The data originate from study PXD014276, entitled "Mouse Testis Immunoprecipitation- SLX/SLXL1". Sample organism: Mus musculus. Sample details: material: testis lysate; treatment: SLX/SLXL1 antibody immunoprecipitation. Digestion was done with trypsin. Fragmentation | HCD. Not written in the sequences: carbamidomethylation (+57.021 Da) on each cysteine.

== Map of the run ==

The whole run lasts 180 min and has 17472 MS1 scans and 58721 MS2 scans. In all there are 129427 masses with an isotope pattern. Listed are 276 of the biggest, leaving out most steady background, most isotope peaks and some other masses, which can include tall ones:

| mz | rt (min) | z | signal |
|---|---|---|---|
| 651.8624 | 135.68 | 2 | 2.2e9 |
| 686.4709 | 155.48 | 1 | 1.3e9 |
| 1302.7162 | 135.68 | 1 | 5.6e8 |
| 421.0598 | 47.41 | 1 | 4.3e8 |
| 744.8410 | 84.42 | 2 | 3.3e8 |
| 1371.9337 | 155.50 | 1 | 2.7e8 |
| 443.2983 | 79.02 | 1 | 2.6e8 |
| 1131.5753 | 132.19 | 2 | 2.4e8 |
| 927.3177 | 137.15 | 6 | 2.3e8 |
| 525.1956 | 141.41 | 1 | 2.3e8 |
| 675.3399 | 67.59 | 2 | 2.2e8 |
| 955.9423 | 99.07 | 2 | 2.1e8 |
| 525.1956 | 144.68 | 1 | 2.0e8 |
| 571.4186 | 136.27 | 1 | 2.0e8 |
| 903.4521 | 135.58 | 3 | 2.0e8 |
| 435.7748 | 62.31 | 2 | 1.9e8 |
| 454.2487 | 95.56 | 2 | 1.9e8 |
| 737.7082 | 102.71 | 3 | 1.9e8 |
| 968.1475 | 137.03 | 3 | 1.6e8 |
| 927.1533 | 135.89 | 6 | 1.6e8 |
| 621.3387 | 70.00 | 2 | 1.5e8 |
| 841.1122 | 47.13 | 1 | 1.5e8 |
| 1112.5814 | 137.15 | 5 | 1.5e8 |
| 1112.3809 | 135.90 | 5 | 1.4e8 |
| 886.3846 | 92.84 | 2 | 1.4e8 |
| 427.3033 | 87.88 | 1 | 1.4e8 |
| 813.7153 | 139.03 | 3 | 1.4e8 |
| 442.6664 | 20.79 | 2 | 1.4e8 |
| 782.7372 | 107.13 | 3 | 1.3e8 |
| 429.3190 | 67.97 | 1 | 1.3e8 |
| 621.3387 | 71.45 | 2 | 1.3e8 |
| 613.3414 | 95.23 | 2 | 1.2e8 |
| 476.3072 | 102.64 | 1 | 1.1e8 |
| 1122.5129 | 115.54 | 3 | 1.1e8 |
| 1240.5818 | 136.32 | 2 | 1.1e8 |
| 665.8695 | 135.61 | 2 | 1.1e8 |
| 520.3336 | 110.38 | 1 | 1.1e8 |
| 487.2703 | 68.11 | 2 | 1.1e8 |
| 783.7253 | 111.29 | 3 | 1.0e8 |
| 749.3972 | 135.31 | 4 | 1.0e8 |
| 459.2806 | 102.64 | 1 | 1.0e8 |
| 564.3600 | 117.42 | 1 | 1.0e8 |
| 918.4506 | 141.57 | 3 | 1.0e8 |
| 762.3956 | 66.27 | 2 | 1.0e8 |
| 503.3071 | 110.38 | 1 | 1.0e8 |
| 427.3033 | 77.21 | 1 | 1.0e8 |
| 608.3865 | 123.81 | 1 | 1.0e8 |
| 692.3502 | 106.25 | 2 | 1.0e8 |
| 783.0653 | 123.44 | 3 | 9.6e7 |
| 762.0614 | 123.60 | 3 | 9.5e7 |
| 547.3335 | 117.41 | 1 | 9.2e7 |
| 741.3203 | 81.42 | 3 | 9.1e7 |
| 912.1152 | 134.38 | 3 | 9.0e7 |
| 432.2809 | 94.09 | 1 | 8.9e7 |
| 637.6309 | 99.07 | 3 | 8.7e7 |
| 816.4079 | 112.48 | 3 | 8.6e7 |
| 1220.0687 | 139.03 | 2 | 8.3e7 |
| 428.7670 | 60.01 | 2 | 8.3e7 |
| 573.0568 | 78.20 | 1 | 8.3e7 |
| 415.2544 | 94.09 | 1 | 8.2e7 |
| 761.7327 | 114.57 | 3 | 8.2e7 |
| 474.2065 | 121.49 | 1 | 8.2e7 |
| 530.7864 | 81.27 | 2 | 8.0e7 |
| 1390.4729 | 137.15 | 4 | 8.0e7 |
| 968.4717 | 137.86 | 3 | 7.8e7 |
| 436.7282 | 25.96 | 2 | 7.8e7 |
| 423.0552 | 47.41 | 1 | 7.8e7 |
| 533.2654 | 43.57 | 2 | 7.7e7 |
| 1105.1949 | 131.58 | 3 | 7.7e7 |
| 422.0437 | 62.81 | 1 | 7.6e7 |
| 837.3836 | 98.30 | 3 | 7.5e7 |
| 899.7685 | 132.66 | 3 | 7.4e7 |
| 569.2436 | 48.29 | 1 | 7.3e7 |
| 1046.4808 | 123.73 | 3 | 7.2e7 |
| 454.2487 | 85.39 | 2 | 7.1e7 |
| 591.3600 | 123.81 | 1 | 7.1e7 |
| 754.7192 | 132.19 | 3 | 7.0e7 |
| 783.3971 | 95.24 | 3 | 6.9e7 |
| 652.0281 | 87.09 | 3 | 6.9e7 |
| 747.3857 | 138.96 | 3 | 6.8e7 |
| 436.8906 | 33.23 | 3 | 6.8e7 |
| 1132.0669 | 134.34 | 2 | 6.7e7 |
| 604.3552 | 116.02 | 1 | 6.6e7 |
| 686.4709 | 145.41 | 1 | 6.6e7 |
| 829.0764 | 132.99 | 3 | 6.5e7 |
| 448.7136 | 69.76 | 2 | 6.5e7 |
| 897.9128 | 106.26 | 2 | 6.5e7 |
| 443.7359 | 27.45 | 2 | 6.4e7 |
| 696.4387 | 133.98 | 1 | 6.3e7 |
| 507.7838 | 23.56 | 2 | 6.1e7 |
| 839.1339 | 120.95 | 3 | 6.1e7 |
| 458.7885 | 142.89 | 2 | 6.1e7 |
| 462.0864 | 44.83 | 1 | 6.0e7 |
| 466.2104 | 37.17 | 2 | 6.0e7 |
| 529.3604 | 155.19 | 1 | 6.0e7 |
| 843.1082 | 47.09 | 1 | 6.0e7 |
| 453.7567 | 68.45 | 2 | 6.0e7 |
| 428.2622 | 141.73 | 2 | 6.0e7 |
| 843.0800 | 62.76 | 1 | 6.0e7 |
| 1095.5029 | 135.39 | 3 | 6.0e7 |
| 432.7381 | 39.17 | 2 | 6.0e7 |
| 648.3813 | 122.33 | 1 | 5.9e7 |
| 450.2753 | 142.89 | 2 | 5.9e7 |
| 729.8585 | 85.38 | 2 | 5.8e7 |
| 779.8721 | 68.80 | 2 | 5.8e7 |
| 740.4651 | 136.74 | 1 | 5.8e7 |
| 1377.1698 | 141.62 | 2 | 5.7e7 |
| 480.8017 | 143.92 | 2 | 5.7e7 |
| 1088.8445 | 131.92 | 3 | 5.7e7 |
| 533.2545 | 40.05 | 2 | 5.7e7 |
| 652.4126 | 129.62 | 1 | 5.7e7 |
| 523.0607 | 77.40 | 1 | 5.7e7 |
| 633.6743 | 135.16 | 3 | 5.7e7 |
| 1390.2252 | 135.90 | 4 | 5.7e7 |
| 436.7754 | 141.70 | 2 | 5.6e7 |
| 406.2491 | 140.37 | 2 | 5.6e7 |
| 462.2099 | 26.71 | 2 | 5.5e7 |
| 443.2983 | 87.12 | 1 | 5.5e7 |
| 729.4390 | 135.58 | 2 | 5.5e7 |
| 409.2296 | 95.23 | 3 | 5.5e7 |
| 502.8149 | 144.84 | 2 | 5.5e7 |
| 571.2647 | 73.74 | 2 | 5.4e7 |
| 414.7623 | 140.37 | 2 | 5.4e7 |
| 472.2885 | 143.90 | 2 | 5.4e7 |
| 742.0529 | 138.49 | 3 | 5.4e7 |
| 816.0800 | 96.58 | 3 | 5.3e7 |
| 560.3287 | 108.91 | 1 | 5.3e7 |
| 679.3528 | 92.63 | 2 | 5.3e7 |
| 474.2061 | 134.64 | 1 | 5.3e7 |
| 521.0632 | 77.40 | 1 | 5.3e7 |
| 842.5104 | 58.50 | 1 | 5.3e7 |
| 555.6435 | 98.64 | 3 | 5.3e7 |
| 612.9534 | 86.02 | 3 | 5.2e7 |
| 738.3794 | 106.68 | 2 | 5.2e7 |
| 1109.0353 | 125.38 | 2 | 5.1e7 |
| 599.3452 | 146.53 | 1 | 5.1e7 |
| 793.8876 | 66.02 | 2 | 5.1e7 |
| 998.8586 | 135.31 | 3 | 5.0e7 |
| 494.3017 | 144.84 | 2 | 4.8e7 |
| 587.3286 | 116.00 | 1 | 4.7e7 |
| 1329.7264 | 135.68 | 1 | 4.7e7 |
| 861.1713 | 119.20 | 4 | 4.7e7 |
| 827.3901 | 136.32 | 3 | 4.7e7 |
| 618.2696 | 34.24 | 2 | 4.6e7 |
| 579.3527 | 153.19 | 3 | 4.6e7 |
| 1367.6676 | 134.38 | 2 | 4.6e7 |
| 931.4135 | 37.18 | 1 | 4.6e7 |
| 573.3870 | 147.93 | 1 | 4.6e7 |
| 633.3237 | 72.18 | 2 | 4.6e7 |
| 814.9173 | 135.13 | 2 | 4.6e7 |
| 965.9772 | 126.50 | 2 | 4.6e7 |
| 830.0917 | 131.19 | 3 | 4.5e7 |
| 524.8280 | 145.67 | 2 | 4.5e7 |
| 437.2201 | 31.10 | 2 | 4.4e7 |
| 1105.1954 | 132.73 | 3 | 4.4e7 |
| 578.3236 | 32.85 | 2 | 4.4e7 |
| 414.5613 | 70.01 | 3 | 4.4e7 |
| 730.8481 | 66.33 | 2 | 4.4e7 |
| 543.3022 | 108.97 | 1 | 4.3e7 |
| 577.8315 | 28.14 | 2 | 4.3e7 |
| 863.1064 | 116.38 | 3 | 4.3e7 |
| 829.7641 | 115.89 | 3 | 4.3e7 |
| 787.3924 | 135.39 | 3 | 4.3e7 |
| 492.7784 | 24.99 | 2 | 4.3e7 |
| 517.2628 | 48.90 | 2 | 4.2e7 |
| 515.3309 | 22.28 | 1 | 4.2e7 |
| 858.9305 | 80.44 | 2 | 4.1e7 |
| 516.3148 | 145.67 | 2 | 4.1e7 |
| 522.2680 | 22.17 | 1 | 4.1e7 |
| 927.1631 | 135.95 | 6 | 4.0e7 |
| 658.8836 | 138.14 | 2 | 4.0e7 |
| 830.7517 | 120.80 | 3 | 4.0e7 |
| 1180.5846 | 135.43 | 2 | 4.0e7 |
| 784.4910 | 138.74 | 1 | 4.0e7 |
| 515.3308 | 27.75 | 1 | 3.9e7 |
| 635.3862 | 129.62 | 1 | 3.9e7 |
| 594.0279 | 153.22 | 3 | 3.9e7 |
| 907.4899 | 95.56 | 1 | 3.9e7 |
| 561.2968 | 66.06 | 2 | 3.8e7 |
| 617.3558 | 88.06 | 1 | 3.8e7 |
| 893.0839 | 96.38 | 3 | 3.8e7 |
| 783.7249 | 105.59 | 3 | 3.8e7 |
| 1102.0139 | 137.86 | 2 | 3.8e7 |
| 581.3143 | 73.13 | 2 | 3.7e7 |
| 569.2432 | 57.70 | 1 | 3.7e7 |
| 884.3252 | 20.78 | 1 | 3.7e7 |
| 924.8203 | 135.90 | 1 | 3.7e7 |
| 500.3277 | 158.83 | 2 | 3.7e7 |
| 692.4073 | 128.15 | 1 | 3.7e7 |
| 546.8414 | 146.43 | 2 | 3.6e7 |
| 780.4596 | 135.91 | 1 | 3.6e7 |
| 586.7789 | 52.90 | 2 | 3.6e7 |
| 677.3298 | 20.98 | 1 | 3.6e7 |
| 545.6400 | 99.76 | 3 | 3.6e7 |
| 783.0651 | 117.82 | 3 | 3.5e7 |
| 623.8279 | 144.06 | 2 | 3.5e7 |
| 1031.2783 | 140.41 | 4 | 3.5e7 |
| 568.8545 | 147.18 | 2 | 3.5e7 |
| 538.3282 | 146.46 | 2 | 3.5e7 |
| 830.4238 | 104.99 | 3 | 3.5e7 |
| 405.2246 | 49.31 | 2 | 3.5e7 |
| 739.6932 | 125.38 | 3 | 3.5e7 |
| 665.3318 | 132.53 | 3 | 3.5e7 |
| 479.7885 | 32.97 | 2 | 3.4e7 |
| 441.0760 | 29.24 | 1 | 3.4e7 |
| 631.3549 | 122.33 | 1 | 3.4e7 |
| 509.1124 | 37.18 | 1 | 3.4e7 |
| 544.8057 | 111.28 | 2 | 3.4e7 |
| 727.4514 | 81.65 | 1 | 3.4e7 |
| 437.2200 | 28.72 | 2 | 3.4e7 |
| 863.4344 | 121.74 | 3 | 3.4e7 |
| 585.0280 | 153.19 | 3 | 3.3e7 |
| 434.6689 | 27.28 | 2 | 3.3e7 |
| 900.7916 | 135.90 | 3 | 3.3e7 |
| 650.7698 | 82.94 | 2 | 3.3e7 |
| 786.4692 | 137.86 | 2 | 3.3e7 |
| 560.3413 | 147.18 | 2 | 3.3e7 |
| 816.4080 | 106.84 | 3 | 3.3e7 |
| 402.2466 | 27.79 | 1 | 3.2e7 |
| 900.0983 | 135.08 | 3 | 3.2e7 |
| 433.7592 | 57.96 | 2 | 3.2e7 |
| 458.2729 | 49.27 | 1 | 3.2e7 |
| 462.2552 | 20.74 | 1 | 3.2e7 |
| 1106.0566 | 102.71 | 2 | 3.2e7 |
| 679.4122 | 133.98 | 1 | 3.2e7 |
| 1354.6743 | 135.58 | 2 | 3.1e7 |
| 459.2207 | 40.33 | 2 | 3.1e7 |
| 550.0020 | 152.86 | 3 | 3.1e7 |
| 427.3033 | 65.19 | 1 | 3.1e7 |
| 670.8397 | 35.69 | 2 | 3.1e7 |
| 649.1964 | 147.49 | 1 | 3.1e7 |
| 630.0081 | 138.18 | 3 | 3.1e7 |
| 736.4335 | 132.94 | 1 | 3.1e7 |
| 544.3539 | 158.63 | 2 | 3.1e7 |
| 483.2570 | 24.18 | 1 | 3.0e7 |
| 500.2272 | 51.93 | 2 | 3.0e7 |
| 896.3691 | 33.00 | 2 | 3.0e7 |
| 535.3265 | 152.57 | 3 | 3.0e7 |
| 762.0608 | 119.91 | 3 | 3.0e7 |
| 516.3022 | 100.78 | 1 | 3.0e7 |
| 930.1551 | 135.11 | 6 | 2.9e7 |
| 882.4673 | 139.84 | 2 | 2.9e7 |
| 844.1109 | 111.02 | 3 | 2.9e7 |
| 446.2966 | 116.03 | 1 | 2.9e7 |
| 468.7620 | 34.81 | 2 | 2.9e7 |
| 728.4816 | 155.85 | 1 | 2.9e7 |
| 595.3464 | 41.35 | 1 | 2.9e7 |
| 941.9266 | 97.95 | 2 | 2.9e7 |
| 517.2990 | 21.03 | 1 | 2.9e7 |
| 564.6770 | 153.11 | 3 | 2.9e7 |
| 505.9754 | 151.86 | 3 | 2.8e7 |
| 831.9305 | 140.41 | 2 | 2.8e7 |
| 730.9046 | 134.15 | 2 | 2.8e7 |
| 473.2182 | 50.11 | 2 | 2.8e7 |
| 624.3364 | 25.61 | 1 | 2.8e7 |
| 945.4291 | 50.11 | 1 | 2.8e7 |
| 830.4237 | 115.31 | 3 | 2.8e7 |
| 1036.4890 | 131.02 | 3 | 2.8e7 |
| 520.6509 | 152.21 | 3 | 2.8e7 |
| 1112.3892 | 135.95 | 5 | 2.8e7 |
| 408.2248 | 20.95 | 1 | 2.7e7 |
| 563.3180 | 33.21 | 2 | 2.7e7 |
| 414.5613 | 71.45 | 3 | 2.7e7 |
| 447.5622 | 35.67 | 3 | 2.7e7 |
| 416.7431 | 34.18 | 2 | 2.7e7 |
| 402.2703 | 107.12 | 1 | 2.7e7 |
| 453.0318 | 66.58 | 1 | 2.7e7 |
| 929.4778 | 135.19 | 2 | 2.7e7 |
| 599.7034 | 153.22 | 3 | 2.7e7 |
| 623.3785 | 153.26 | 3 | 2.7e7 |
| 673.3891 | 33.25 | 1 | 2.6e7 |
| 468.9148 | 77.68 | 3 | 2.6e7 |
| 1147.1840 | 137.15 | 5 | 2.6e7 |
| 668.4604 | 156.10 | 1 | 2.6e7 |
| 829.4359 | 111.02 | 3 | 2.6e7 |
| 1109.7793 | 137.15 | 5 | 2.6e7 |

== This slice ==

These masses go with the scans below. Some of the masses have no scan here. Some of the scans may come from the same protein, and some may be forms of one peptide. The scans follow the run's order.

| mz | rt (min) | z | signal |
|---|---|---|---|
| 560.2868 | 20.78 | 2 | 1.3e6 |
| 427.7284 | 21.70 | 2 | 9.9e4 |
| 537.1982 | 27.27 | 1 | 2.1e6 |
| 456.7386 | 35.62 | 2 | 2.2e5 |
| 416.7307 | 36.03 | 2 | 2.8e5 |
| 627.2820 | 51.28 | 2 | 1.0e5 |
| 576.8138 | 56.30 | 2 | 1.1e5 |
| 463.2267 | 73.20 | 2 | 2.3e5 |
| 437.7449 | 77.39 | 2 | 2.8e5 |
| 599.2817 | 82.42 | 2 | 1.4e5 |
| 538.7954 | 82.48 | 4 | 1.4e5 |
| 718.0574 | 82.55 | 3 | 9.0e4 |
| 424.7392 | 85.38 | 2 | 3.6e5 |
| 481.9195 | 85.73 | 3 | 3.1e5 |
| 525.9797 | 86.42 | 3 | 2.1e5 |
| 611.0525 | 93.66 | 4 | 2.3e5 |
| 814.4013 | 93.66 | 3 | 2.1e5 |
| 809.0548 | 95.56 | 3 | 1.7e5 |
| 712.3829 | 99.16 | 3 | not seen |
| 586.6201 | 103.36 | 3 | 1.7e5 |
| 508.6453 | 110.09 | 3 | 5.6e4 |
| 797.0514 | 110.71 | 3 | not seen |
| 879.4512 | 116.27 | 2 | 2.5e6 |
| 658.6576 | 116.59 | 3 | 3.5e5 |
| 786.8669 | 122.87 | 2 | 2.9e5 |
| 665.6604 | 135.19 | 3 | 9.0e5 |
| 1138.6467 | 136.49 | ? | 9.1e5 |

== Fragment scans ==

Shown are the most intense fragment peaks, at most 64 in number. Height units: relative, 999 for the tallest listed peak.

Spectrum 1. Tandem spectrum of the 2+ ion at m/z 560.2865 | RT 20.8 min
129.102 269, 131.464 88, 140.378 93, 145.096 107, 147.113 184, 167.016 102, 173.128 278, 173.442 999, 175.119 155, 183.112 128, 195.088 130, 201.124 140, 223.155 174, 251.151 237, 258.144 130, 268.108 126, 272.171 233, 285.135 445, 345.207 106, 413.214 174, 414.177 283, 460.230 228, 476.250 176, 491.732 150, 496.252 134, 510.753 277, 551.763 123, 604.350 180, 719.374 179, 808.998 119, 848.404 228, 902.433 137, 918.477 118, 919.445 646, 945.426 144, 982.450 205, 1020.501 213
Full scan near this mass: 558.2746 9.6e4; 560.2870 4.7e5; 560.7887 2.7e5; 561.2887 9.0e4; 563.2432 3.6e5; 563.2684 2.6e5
Fragment annotation: 147.113 y(1) | 476.250 y(5) | 604.350 y(6) | 719.374 y(7) | 848.404 y(8) | 919.445 y(9) | 460.230 y(9)++ | 1020.501 y(10) | 510.753 y(10)++ | 201.124 b(2) | 129.102 y(1)-H2O | 902.433 y(9)-NH3 | 183.112 b(2)-H2O | 173.128 a(2) | 551.763 precursor-NH3++
Matches: {"VTAEDKGTGNK": "99%"}
Source protein: Endoplasmic reticulum chaperone BiP (Hspa5, P20029)

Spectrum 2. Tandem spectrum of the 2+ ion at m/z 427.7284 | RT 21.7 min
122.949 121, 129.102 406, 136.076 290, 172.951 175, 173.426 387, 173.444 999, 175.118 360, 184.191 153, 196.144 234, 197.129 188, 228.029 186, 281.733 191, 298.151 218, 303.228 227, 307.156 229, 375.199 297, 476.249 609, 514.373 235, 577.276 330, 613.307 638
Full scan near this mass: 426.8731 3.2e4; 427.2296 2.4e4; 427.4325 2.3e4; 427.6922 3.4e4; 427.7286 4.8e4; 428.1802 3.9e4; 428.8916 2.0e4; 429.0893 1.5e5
Fragment annotation: 175.118 y(1) | 375.199 y(3) | 476.249 y(4) | 613.307 y(5) | 307.156 y(5)++ | 298.151 y(5)-H2O++
Matches: {"QLHTAER": "85%"}
Source protein: Intraflagellar transport protein 172 homolog (Ift172, Q6VH22)

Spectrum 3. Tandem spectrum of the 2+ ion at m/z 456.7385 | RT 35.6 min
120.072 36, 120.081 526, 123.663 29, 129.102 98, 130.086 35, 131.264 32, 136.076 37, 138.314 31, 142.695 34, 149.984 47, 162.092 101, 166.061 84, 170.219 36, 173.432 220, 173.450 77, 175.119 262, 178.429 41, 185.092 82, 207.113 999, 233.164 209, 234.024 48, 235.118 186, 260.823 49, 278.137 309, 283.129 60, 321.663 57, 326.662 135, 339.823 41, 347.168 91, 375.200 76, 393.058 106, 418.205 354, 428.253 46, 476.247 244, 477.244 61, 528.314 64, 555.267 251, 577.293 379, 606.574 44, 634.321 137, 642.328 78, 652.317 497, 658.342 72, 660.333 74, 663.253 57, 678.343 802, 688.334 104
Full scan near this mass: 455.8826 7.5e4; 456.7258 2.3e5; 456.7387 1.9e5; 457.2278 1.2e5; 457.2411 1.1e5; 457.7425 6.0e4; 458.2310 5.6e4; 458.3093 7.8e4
Fragment annotation: 175.119 y(1) | 347.168 y(3) | 418.205 y(4) | 555.267 y(5) | 278.137 y(5)++ | 652.317 y(6) | 326.662 y(6)++ | 233.164 a(2) | 120.081 imm(F)
Matches: {"FLPHAGDR": "99%"}
Source protein: WD and tetratricopeptide repeats protein 1 (Wdtc1, Q80ZK9)

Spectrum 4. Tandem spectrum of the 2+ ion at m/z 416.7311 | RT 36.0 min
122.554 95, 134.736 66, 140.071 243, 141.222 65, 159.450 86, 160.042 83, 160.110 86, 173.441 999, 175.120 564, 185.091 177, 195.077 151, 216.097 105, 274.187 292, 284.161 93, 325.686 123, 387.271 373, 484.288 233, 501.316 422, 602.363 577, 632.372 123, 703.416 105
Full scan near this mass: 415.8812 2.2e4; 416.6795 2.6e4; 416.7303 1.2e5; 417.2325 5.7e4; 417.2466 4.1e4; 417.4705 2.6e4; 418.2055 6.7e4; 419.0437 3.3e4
Fragment annotation: 175.120 y(1) | 274.187 y(2) | 387.271 y(3) | 501.316 y(4) | 602.363 y(5) | 703.416 y(6) | 484.288 y(4)-NH3 | 216.097 int(TN)
Matches: {"ETTNLVR": "99%"}
Source protein: WD and tetratricopeptide repeats protein 1 (Wdtc1, Q80ZK9)

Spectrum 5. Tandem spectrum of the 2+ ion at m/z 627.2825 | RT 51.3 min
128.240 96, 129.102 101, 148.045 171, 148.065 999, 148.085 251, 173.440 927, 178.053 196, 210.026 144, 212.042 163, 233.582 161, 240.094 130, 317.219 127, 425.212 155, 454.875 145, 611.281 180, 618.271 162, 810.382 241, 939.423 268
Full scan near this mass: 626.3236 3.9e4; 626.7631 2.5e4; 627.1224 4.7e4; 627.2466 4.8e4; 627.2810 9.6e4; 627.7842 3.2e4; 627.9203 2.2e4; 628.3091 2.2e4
Fragment annotation: 425.212 y(3) | 611.281 y(5) | 810.382 y(7) | 939.423 y(8) | 618.271 precursor-H2O++
Matches: {"QWEQAGEYSR": "90%"}
Source protein: Intraflagellar transport protein 172 homolog (Ift172, Q6VH22)

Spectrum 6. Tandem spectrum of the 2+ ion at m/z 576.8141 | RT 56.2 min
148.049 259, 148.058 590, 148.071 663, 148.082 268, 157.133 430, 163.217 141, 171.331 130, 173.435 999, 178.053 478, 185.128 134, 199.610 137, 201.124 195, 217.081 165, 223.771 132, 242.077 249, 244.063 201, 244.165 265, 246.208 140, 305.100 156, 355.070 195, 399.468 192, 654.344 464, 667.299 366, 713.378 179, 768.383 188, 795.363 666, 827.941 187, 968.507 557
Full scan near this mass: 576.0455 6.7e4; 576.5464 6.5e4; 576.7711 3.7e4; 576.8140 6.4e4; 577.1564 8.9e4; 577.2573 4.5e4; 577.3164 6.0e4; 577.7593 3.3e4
Fragment annotation: 654.344 y(5) | 768.383 y(6) | 968.507 y(8) | 185.128 b(2) | 157.133 a(2) | 244.165 a(3)
Matches: {"AISLNPCHLK": "90%"}
Source protein: WD and tetratricopeptide repeats protein 1 (Wdtc1, Q80ZK9)

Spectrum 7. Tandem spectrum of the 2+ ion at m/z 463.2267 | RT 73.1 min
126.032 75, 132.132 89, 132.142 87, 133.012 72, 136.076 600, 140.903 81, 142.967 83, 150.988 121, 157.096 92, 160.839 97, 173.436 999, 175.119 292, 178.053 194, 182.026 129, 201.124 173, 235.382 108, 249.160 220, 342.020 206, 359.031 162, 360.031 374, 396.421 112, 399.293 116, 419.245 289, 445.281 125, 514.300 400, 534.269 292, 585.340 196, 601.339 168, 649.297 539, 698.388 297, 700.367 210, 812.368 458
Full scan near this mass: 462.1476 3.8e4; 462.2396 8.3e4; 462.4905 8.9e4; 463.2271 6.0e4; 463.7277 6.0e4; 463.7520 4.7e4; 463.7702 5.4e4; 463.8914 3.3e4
Fragment annotation: 175.119 y(1) | 419.245 y(3) | 534.269 y(4) | 649.297 y(5) | 812.368 y(6) | 249.160 a(2) | 136.076 imm(Y)
Matches: {"LYDDMIR": "99%"}
Source protein: Intraflagellar transport protein 172 homolog (Ift172, Q6VH22)

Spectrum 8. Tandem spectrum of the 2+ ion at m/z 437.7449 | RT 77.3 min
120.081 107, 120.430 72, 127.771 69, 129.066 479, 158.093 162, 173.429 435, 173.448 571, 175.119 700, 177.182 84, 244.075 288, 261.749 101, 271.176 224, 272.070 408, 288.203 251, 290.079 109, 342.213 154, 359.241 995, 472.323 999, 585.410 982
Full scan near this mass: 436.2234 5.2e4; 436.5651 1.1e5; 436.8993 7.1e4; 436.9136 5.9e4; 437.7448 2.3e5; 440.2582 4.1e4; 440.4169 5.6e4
Fragment annotation: 175.119 y(1) | 288.203 y(2) | 359.241 y(3) | 472.323 y(4) | 585.410 y(5) | 290.079 b(2) | 158.093 y(1)-NH3 | 271.176 y(2)-NH3 | 342.213 y(3)-NH3 | 272.070 b(2)-H2O
Matches: {"ECLIALR": "99%"}
Source protein: Glutathione S-transferase omega-2 (Gsto2, Q8K2Q2)

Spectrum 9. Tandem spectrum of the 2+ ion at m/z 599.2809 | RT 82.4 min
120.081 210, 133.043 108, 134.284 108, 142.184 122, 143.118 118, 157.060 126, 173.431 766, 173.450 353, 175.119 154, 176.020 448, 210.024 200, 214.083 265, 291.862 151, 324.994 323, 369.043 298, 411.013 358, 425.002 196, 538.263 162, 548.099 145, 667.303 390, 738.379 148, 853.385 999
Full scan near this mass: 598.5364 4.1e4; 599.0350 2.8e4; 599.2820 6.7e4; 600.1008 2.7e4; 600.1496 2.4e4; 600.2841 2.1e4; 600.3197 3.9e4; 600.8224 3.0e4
Fragment annotation: 175.119 y(1) | 538.263 y(4) | 667.303 y(5) | 853.385 y(6) | 157.060 b(2)-H2O | 214.083 b(3)-H2O
Matches: {"SSGLWEEAYR": "90%"}
Source protein: Intraflagellar transport protein 172 homolog (Ift172, Q6VH22)

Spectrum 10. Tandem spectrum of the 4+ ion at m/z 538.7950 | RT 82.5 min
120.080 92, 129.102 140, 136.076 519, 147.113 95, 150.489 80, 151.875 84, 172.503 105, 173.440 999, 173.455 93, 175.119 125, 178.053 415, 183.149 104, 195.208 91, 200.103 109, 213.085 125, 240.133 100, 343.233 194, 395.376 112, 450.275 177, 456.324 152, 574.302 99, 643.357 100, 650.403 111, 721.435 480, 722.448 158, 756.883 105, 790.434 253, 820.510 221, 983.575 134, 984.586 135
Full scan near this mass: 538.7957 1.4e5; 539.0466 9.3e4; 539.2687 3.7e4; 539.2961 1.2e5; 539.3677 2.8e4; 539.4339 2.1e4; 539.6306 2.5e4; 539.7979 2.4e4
Fragment annotation: 147.113 y(1) | 343.233 y(3) | 456.324 y(4) | 650.403 y(6) | 721.435 y(7) | 820.510 y(8) | 983.575 y(9) | 129.102 y(1)-H2O | 240.133 b(2)-NH3 | 120.080 b(2)-H2O++ | 450.275 b(4)-NH3 | 200.103 int(GAA) | 136.076 imm(Y) | 984.586 y(9) isotope
Matches: {"QKPLPDGAAQYYVAGHLPVK": "90%"}
Source protein: WD and tetratricopeptide repeats protein 1 (Wdtc1, Q80ZK9)

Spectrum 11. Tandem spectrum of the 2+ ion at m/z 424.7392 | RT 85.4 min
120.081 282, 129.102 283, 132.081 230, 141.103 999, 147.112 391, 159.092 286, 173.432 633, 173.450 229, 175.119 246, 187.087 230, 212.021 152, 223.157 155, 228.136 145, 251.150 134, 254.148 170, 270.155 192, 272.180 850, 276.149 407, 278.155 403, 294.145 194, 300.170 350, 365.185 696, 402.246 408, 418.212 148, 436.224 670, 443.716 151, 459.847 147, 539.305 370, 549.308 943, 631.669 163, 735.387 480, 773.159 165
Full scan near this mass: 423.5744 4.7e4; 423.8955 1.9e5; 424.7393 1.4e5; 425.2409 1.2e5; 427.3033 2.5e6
Fragment annotation: 147.112 y(1) | 278.155 y(2) | 365.185 y(3) | 436.224 y(4) | 549.308 y(5) | 735.387 y(6) | 300.170 b(2) | 129.102 y(1)-H2O | 418.212 y(4)-H2O | 272.180 a(2) | 159.092 imm(W)
Matches: {"LWIASMK": "99%"}
Source protein: Glutathione S-transferase omega-2 (Gsto2, Q8K2Q2)

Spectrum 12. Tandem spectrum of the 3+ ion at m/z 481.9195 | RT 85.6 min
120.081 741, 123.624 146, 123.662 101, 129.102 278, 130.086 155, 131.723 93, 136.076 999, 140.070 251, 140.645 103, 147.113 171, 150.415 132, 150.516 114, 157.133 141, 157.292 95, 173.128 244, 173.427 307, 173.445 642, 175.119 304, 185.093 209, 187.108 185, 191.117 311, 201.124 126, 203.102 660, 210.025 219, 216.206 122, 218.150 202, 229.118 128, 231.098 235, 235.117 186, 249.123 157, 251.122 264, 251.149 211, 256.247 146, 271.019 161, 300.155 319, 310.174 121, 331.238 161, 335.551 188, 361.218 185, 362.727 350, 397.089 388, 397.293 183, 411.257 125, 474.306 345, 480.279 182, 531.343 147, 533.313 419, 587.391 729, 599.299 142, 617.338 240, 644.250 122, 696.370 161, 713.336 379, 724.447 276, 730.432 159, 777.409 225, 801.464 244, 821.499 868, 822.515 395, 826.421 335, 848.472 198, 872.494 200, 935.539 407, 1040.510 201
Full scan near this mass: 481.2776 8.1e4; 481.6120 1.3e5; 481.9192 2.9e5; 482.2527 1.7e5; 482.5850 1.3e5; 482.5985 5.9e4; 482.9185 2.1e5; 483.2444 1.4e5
Fragment annotation: 175.119 y(1) | 361.218 y(3) | 474.306 y(4) | 587.391 y(5) | 724.447 y(6) | 362.727 y(6)++ | 821.499 y(7) | 411.257 y(7)++ | 935.539 y(8) | 231.098 b(2) | 203.102 a(2) | 120.081 imm(F)
Matches: {"TEFMNPHLISVR": "99%"}
Source protein: Intraflagellar transport protein 172 homolog (Ift172, Q6VH22)
Probable co-eluting peptide: VSLQAAAALHGIYK [z=3] - 147.113 y(1) | 187.108 b(2) | 310.174 y(2) | 480.279 y(4) | 617.338 y(5) | 801.464 y(7) | 872.494 y(8)

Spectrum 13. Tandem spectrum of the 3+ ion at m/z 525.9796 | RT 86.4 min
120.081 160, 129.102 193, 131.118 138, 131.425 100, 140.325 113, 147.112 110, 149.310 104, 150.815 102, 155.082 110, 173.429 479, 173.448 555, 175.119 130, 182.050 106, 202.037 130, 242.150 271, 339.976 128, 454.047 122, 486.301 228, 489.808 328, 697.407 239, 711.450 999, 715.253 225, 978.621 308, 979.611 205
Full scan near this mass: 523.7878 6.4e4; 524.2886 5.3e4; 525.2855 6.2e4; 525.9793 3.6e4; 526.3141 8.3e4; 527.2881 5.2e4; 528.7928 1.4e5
Fragment annotation: 175.119 y(1) | 486.301 y(4) | 711.450 y(6) | 489.808 y(9)++ | 242.150 b(2) | 155.082 int(PG)
Matches: {"LQLENPGLPKPLTR": "90%"}
Source protein: Cyclin-dependent kinase 18 (Cdk18, Q04899)

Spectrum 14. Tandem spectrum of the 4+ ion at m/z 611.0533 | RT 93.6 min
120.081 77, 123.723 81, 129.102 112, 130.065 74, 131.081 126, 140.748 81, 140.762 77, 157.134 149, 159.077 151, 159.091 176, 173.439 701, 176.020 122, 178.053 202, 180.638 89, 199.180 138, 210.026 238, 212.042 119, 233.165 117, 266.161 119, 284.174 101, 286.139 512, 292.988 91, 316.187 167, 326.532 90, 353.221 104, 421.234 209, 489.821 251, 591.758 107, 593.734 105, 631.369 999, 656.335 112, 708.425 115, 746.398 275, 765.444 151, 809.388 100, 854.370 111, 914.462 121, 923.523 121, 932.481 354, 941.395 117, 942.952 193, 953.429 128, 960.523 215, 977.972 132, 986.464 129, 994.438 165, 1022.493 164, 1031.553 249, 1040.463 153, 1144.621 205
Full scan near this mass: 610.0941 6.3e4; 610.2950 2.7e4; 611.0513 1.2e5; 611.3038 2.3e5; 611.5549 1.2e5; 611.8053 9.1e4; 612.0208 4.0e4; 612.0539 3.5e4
Fragment annotation: 284.174 y(2) | 421.234 y(3) | 631.369 y(5) | 316.187 y(5)++ | 746.398 y(6) | 932.481 y(7) | 1031.553 y(8) | 1144.621 y(9) | 942.952 y(16)++ | 986.464 y(17)++ | 286.139 b(3) | 129.102 y(1)-H2O | 266.161 y(2)-H2O | 914.462 y(7)-H2O | 977.972 y(17)-NH3++ | 131.081 int(AS-CO) | 159.077 int(AS) | 159.091 imm(W)
Matches: {"GDLLASGSDDQHTIVWDPLHHK": "90%"}
Source protein: WD and tetratricopeptide repeats protein 1 (Wdtc1, Q80ZK9)

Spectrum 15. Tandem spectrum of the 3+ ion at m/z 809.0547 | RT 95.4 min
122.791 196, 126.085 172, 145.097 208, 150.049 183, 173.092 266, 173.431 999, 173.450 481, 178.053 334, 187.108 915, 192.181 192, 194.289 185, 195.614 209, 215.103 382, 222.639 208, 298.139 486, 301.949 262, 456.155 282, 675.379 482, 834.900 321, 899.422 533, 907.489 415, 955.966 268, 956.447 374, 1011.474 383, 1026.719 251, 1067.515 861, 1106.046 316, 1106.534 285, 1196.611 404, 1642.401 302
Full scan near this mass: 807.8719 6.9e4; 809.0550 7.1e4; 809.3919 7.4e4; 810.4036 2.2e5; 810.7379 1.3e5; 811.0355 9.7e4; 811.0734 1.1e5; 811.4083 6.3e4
Fragment annotation: 675.379 y(6) | 1067.515 y(9) | 834.900 y(14)++ | 899.422 y(15)++ | 955.966 y(16)++ | 1106.046 y(19)++ | 215.103 b(2) | 1011.474 y(17)-NH3++ | 298.139 b(3)-H2O | 187.108 a(2) | 145.097 int(TA-CO) | 173.092 int(TA)
Matches: {"DVTAQLESEQEKYNDTAQSLR": "90%"}
Source protein: Hyaluronan mediated motility receptor (Hmmr, Q00547)

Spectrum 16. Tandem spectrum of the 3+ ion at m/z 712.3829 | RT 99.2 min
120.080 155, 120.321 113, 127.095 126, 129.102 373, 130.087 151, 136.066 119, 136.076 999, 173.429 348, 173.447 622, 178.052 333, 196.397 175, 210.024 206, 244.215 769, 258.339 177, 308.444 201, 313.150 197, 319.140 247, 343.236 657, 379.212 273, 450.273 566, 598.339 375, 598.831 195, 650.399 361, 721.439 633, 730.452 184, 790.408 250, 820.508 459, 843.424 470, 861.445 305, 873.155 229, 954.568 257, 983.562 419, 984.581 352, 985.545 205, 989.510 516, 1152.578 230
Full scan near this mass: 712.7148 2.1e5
Against scan 10, this peptide measures about 17.02 Da lighter. Shared peaks include scan 10's y(3), y(6), y(7), y(8) and y(9).
Fragment annotation: 343.236 y(3) | 650.399 y(6) | 721.439 y(7) | 820.508 y(8) | 983.562 y(9) | 843.424 y(16)++ | 450.273 b(4) | 790.408 b(8) | 861.445 b(9) | 989.510 b(10) | 1152.578 b(11) | 129.102 y(1)-H2O | 130.087 y(1)-NH3 | 379.212 int(AGHL) | 136.076 imm(Y)
Matches: {"(pyro)-QKPLPDGAAQYYVAGHLPVK": "90%"}
Source protein: WD and tetratricopeptide repeats protein 1 (Wdtc1, Q80ZK9)

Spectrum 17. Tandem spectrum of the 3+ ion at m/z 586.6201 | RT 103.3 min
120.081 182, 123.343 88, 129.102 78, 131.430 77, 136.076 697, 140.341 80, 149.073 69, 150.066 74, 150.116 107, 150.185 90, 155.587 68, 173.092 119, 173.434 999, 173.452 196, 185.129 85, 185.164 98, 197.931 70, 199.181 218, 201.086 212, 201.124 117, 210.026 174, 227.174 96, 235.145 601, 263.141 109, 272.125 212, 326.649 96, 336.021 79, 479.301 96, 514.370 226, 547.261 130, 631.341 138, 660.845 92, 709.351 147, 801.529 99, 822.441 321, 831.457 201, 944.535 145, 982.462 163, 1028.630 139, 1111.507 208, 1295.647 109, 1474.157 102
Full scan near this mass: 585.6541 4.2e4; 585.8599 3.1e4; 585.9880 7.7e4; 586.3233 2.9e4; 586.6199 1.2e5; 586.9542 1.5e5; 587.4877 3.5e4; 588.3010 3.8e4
Fragment annotation: 479.301 y(4) | 709.351 y(6) | 822.441 y(7) | 982.462 y(8) | 1111.507 y(9) | 1295.647 y(11) | 263.141 b(2) | 129.102 y(1)-H2O | 547.261 y(9)-H2O++ | 235.145 a(2) | 272.125 int(AEA) | 120.081 imm(F) | 136.076 imm(Y)
Matches: {"YVAEALECLDDFKGK": "99%"}
Source protein: WD and tetratricopeptide repeats protein 1 (Wdtc1, Q80ZK9)

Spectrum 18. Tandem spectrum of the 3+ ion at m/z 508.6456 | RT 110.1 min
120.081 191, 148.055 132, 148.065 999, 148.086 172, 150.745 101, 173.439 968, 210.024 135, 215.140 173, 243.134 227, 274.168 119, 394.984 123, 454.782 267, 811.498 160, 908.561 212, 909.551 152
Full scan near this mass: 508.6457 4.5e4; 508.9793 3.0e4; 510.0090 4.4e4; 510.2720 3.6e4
Fragment annotation: 811.498 y(7) | 908.561 y(8) | 454.782 y(8)++ | 243.134 b(2) | 215.140 a(2) | 120.081 imm(F)
Matches: {"LELFLPPQLKPTK": "90%"}
Source protein: Protein LKAAEAR1 (Lkaaear1, Q8BIG2)

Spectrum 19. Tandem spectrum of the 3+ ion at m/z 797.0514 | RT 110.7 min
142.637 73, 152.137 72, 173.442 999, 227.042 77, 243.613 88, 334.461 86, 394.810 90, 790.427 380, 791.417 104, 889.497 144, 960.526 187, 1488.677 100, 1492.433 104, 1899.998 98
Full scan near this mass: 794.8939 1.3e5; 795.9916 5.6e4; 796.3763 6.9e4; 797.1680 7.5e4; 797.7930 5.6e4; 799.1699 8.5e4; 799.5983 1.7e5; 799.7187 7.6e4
Fragment annotation: 790.427 y(8) | 889.497 y(9) | 960.526 y(10)
Matches: {"CLTVNPQDNNCLAVGASGPFVR": "60%"}
Source protein: WD and tetratricopeptide repeats protein 1 (Wdtc1, Q80ZK9), if the peptide is right

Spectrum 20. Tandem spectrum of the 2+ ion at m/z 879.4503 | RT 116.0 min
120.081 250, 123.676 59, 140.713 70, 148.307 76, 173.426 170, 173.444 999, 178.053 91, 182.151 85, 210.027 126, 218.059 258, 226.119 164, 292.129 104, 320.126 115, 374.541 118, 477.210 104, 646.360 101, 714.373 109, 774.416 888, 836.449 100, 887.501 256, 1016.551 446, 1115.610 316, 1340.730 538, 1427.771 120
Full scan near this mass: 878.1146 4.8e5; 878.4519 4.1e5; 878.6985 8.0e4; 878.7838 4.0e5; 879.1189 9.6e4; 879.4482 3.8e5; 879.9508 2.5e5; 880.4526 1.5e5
Fragment annotation: 774.416 y(6) | 887.501 y(7) | 1016.551 y(8) | 1115.610 y(9) | 1340.730 y(11) | 1427.771 y(12) | 714.373 y(12)++ | 218.059 b(2) | 226.119 int(PQ)
Matches: {"GCISPQVELPPYLER": "99%"}
Source protein: WD and tetratricopeptide repeats protein 1 (Wdtc1, Q80ZK9)

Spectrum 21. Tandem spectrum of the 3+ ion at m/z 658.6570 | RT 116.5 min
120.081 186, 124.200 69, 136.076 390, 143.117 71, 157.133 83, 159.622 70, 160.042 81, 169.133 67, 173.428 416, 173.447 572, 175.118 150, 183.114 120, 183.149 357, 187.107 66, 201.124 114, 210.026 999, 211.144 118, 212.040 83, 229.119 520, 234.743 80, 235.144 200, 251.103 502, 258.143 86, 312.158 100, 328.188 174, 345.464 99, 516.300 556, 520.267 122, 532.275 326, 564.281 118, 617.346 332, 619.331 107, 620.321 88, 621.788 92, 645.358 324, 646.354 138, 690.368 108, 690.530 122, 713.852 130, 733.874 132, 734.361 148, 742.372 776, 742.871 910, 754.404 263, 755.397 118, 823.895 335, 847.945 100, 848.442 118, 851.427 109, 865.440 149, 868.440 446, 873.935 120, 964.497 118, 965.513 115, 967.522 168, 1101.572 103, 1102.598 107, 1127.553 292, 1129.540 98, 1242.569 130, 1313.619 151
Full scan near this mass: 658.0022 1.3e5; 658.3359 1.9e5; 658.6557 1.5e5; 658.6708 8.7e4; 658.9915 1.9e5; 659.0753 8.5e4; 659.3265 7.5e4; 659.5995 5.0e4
Fragment annotation: 175.118 y(1) | 516.300 y(4) | 617.346 y(5) | 754.404 y(6) | 868.440 y(7) | 967.522 y(8) | 1127.553 y(9) | 564.281 y(9)++ | 1242.569 y(10) | 621.788 y(10)++ | 1313.619 y(11) | 713.852 y(12)++ | 742.372 y(13)++ | 823.895 y(14)++ | 229.119 b(2) | 328.188 b(3) | 851.427 y(7)-NH3 | 201.124 a(2) | 136.076 imm(Y) | 742.871 y(13)++ isotope
Matches: {"LDVYGLADCVNHTPMLR": "99%"}
Source protein: Glutathione S-transferase omega-2 (Gsto2, Q8K2Q2)

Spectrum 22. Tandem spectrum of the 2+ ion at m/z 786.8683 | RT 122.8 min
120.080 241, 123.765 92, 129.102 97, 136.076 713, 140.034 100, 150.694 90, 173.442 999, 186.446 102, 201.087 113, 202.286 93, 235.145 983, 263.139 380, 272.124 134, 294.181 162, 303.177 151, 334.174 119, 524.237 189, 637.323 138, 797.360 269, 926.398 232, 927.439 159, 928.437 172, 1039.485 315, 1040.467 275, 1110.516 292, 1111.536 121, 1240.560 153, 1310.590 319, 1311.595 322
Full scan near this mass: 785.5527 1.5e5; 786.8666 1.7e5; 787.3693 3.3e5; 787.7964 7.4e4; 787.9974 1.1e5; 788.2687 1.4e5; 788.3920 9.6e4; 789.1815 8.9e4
Against scan 17, the neutral mass is about 185.12 Da lighter. Recurring here: that scan's b(2). Shifted by that mass: scan 17's y(4) to 294.181 (y(2) here), y(6) to 524.237 (y(4) here), y(7) to 637.323 (y(5) here), y(8) to 797.360 (y(6) here), y(9) to 926.398 (y(7) here).
Fragment annotation: 294.181 y(2) | 524.237 y(4) | 637.323 y(5) | 797.360 y(6) | 926.398 y(7) | 1039.485 y(8) | 1110.516 y(9) | 1310.590 y(11) | 263.139 b(2) | 334.174 b(3) | 129.102 y(1)-H2O | 235.145 a(2) | 201.087 int(AE) | 272.124 int(AEA) | 120.080 imm(F) | 136.076 imm(Y) | 1311.595 y(11) isotope
Matches: {"YVAEALECLDDFK": "99%"}
Source protein: WD and tetratricopeptide repeats protein 1 (Wdtc1, Q80ZK9)

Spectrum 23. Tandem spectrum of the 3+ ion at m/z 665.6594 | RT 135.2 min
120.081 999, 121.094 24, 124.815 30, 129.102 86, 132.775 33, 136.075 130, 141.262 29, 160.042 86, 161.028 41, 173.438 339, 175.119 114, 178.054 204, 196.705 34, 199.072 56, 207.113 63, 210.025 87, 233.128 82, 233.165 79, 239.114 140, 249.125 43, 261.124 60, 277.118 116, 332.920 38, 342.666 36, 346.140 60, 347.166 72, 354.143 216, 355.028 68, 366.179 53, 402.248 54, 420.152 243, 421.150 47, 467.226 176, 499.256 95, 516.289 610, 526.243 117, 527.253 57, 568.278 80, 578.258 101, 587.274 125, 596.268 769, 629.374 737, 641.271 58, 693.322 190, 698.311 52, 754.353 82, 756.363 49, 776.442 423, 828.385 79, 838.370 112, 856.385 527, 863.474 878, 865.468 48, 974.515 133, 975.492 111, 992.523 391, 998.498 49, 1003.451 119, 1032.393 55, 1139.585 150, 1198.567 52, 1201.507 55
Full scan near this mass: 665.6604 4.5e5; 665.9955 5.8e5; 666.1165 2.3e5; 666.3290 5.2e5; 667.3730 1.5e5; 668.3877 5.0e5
Fragment annotation: 175.119 y(1) | 402.248 y(3) | 516.289 y(4) | 629.374 y(5) | 776.442 y(6) | 863.474 y(7) | 992.523 y(8) | 1139.585 y(9) | 239.114 b(2) | 974.515 y(8)-H2O | 975.492 y(8)-NH3 | 756.363 y(12)-NH3++ | 578.258 b(5)-NH3 | 838.370 b(7)-NH3 | 1201.507 b(10)-NH3 | 233.128 int(PY-CO) | 249.125 int(FE-CO) | 261.124 int(PY) | 277.118 int(FE) | 120.081 imm(F) | 136.075 imm(Y)
Matches: {"THNLEPYFESFINNLR picked at isotope +1": "90%"}
Source protein: Keratin, type II cytoskeletal 1 (KRT1, P04264, Homo sapiens) (or a close relative), a common contaminant

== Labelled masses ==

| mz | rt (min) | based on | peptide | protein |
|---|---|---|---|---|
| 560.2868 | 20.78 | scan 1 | VTAEDKGTGNK | Hspa5 |
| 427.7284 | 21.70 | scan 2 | QLHTAER | Ift172 |
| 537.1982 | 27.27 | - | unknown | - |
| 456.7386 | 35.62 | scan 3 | FLPHAGDR | Wdtc1 |
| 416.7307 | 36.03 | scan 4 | ETTNLVR | Wdtc1 |
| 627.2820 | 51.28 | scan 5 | QWEQAGEYSR | Ift172 |
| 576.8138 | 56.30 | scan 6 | AISLNPCHLK | Wdtc1 |
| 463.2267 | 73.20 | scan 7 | LYDDMIR | Ift172 |
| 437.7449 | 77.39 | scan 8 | ECLIALR | Gsto2 |
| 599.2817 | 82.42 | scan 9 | SSGLWEEAYR | Ift172 |
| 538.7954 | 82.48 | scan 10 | QKPLPDGAAQYYVAGHLPVK | Wdtc1 |
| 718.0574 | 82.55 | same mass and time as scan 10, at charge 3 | QKPLPDGAAQYYVAGHLPVK | Wdtc1 |
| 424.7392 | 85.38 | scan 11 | LWIASMK | Gsto2 |
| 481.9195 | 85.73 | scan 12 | TEFMNPHLISVR | Ift172 |
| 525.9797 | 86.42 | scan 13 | LQLENPGLPKPLTR | Cdk18 |
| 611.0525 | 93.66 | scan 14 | GDLLASGSDDQHTIVWDPLHHK | Wdtc1 |
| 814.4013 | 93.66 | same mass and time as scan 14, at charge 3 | GDLLASGSDDQHTIVWDPLHHK | Wdtc1 |
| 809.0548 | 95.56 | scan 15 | DVTAQLESEQEKYNDTAQSLR | Hmmr |
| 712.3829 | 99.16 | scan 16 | (pyro)-QKPLPDGAAQYYVAGHLPVK | Wdtc1 |
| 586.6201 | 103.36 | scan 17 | YVAEALECLDDFKGK | Wdtc1 |
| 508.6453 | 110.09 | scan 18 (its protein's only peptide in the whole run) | LELFLPPQLKPTK | Lkaaear1 (rests on one peptide) |
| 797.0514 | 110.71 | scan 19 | CLTVNPQDNNCLAVGASGPFVR (uncertain) | Wdtc1, if the peptide is right |
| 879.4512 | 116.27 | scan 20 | GCISPQVELPPYLER | Wdtc1 |
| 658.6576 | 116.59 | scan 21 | LDVYGLADCVNHTPMLR | Gsto2 |
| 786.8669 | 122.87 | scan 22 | YVAEALECLDDFK | Wdtc1 |
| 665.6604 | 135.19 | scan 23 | THNLEPYFESFINNLR picked at isotope +1 | KRT1 of Homo sapiens (or a close relative), a contaminant |
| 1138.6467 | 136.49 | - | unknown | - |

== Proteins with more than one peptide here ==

- Scans 2, 5, 7, 9 and 12: 5 peptides of Intraflagellar transport protein 172 homolog (Ift172, Q6VH22). These scans cover residues 433-444, 640-646, 1012-1018, 1067-1076 and 1285-1294 of its 1749 residues.
- Scans 3, 4, 6, 10, 14, 16, 17, 20 and 22: 8 peptides of WD and tetratricopeptide repeats protein 1 (Wdtc1, Q80ZK9). These scans cover residues 59-80, 98-105, 239-258, 349-363, 424-433, 447-461 and 568-574 of its 677 residues. Scan 19 may belong here too.
- Scans 8, 11 and 21: 3 peptides of Glutathione S-transferase omega-2 (Gsto2, Q8K2Q2). These scans cover residues 129-135 and 185-208 of its 248 residues.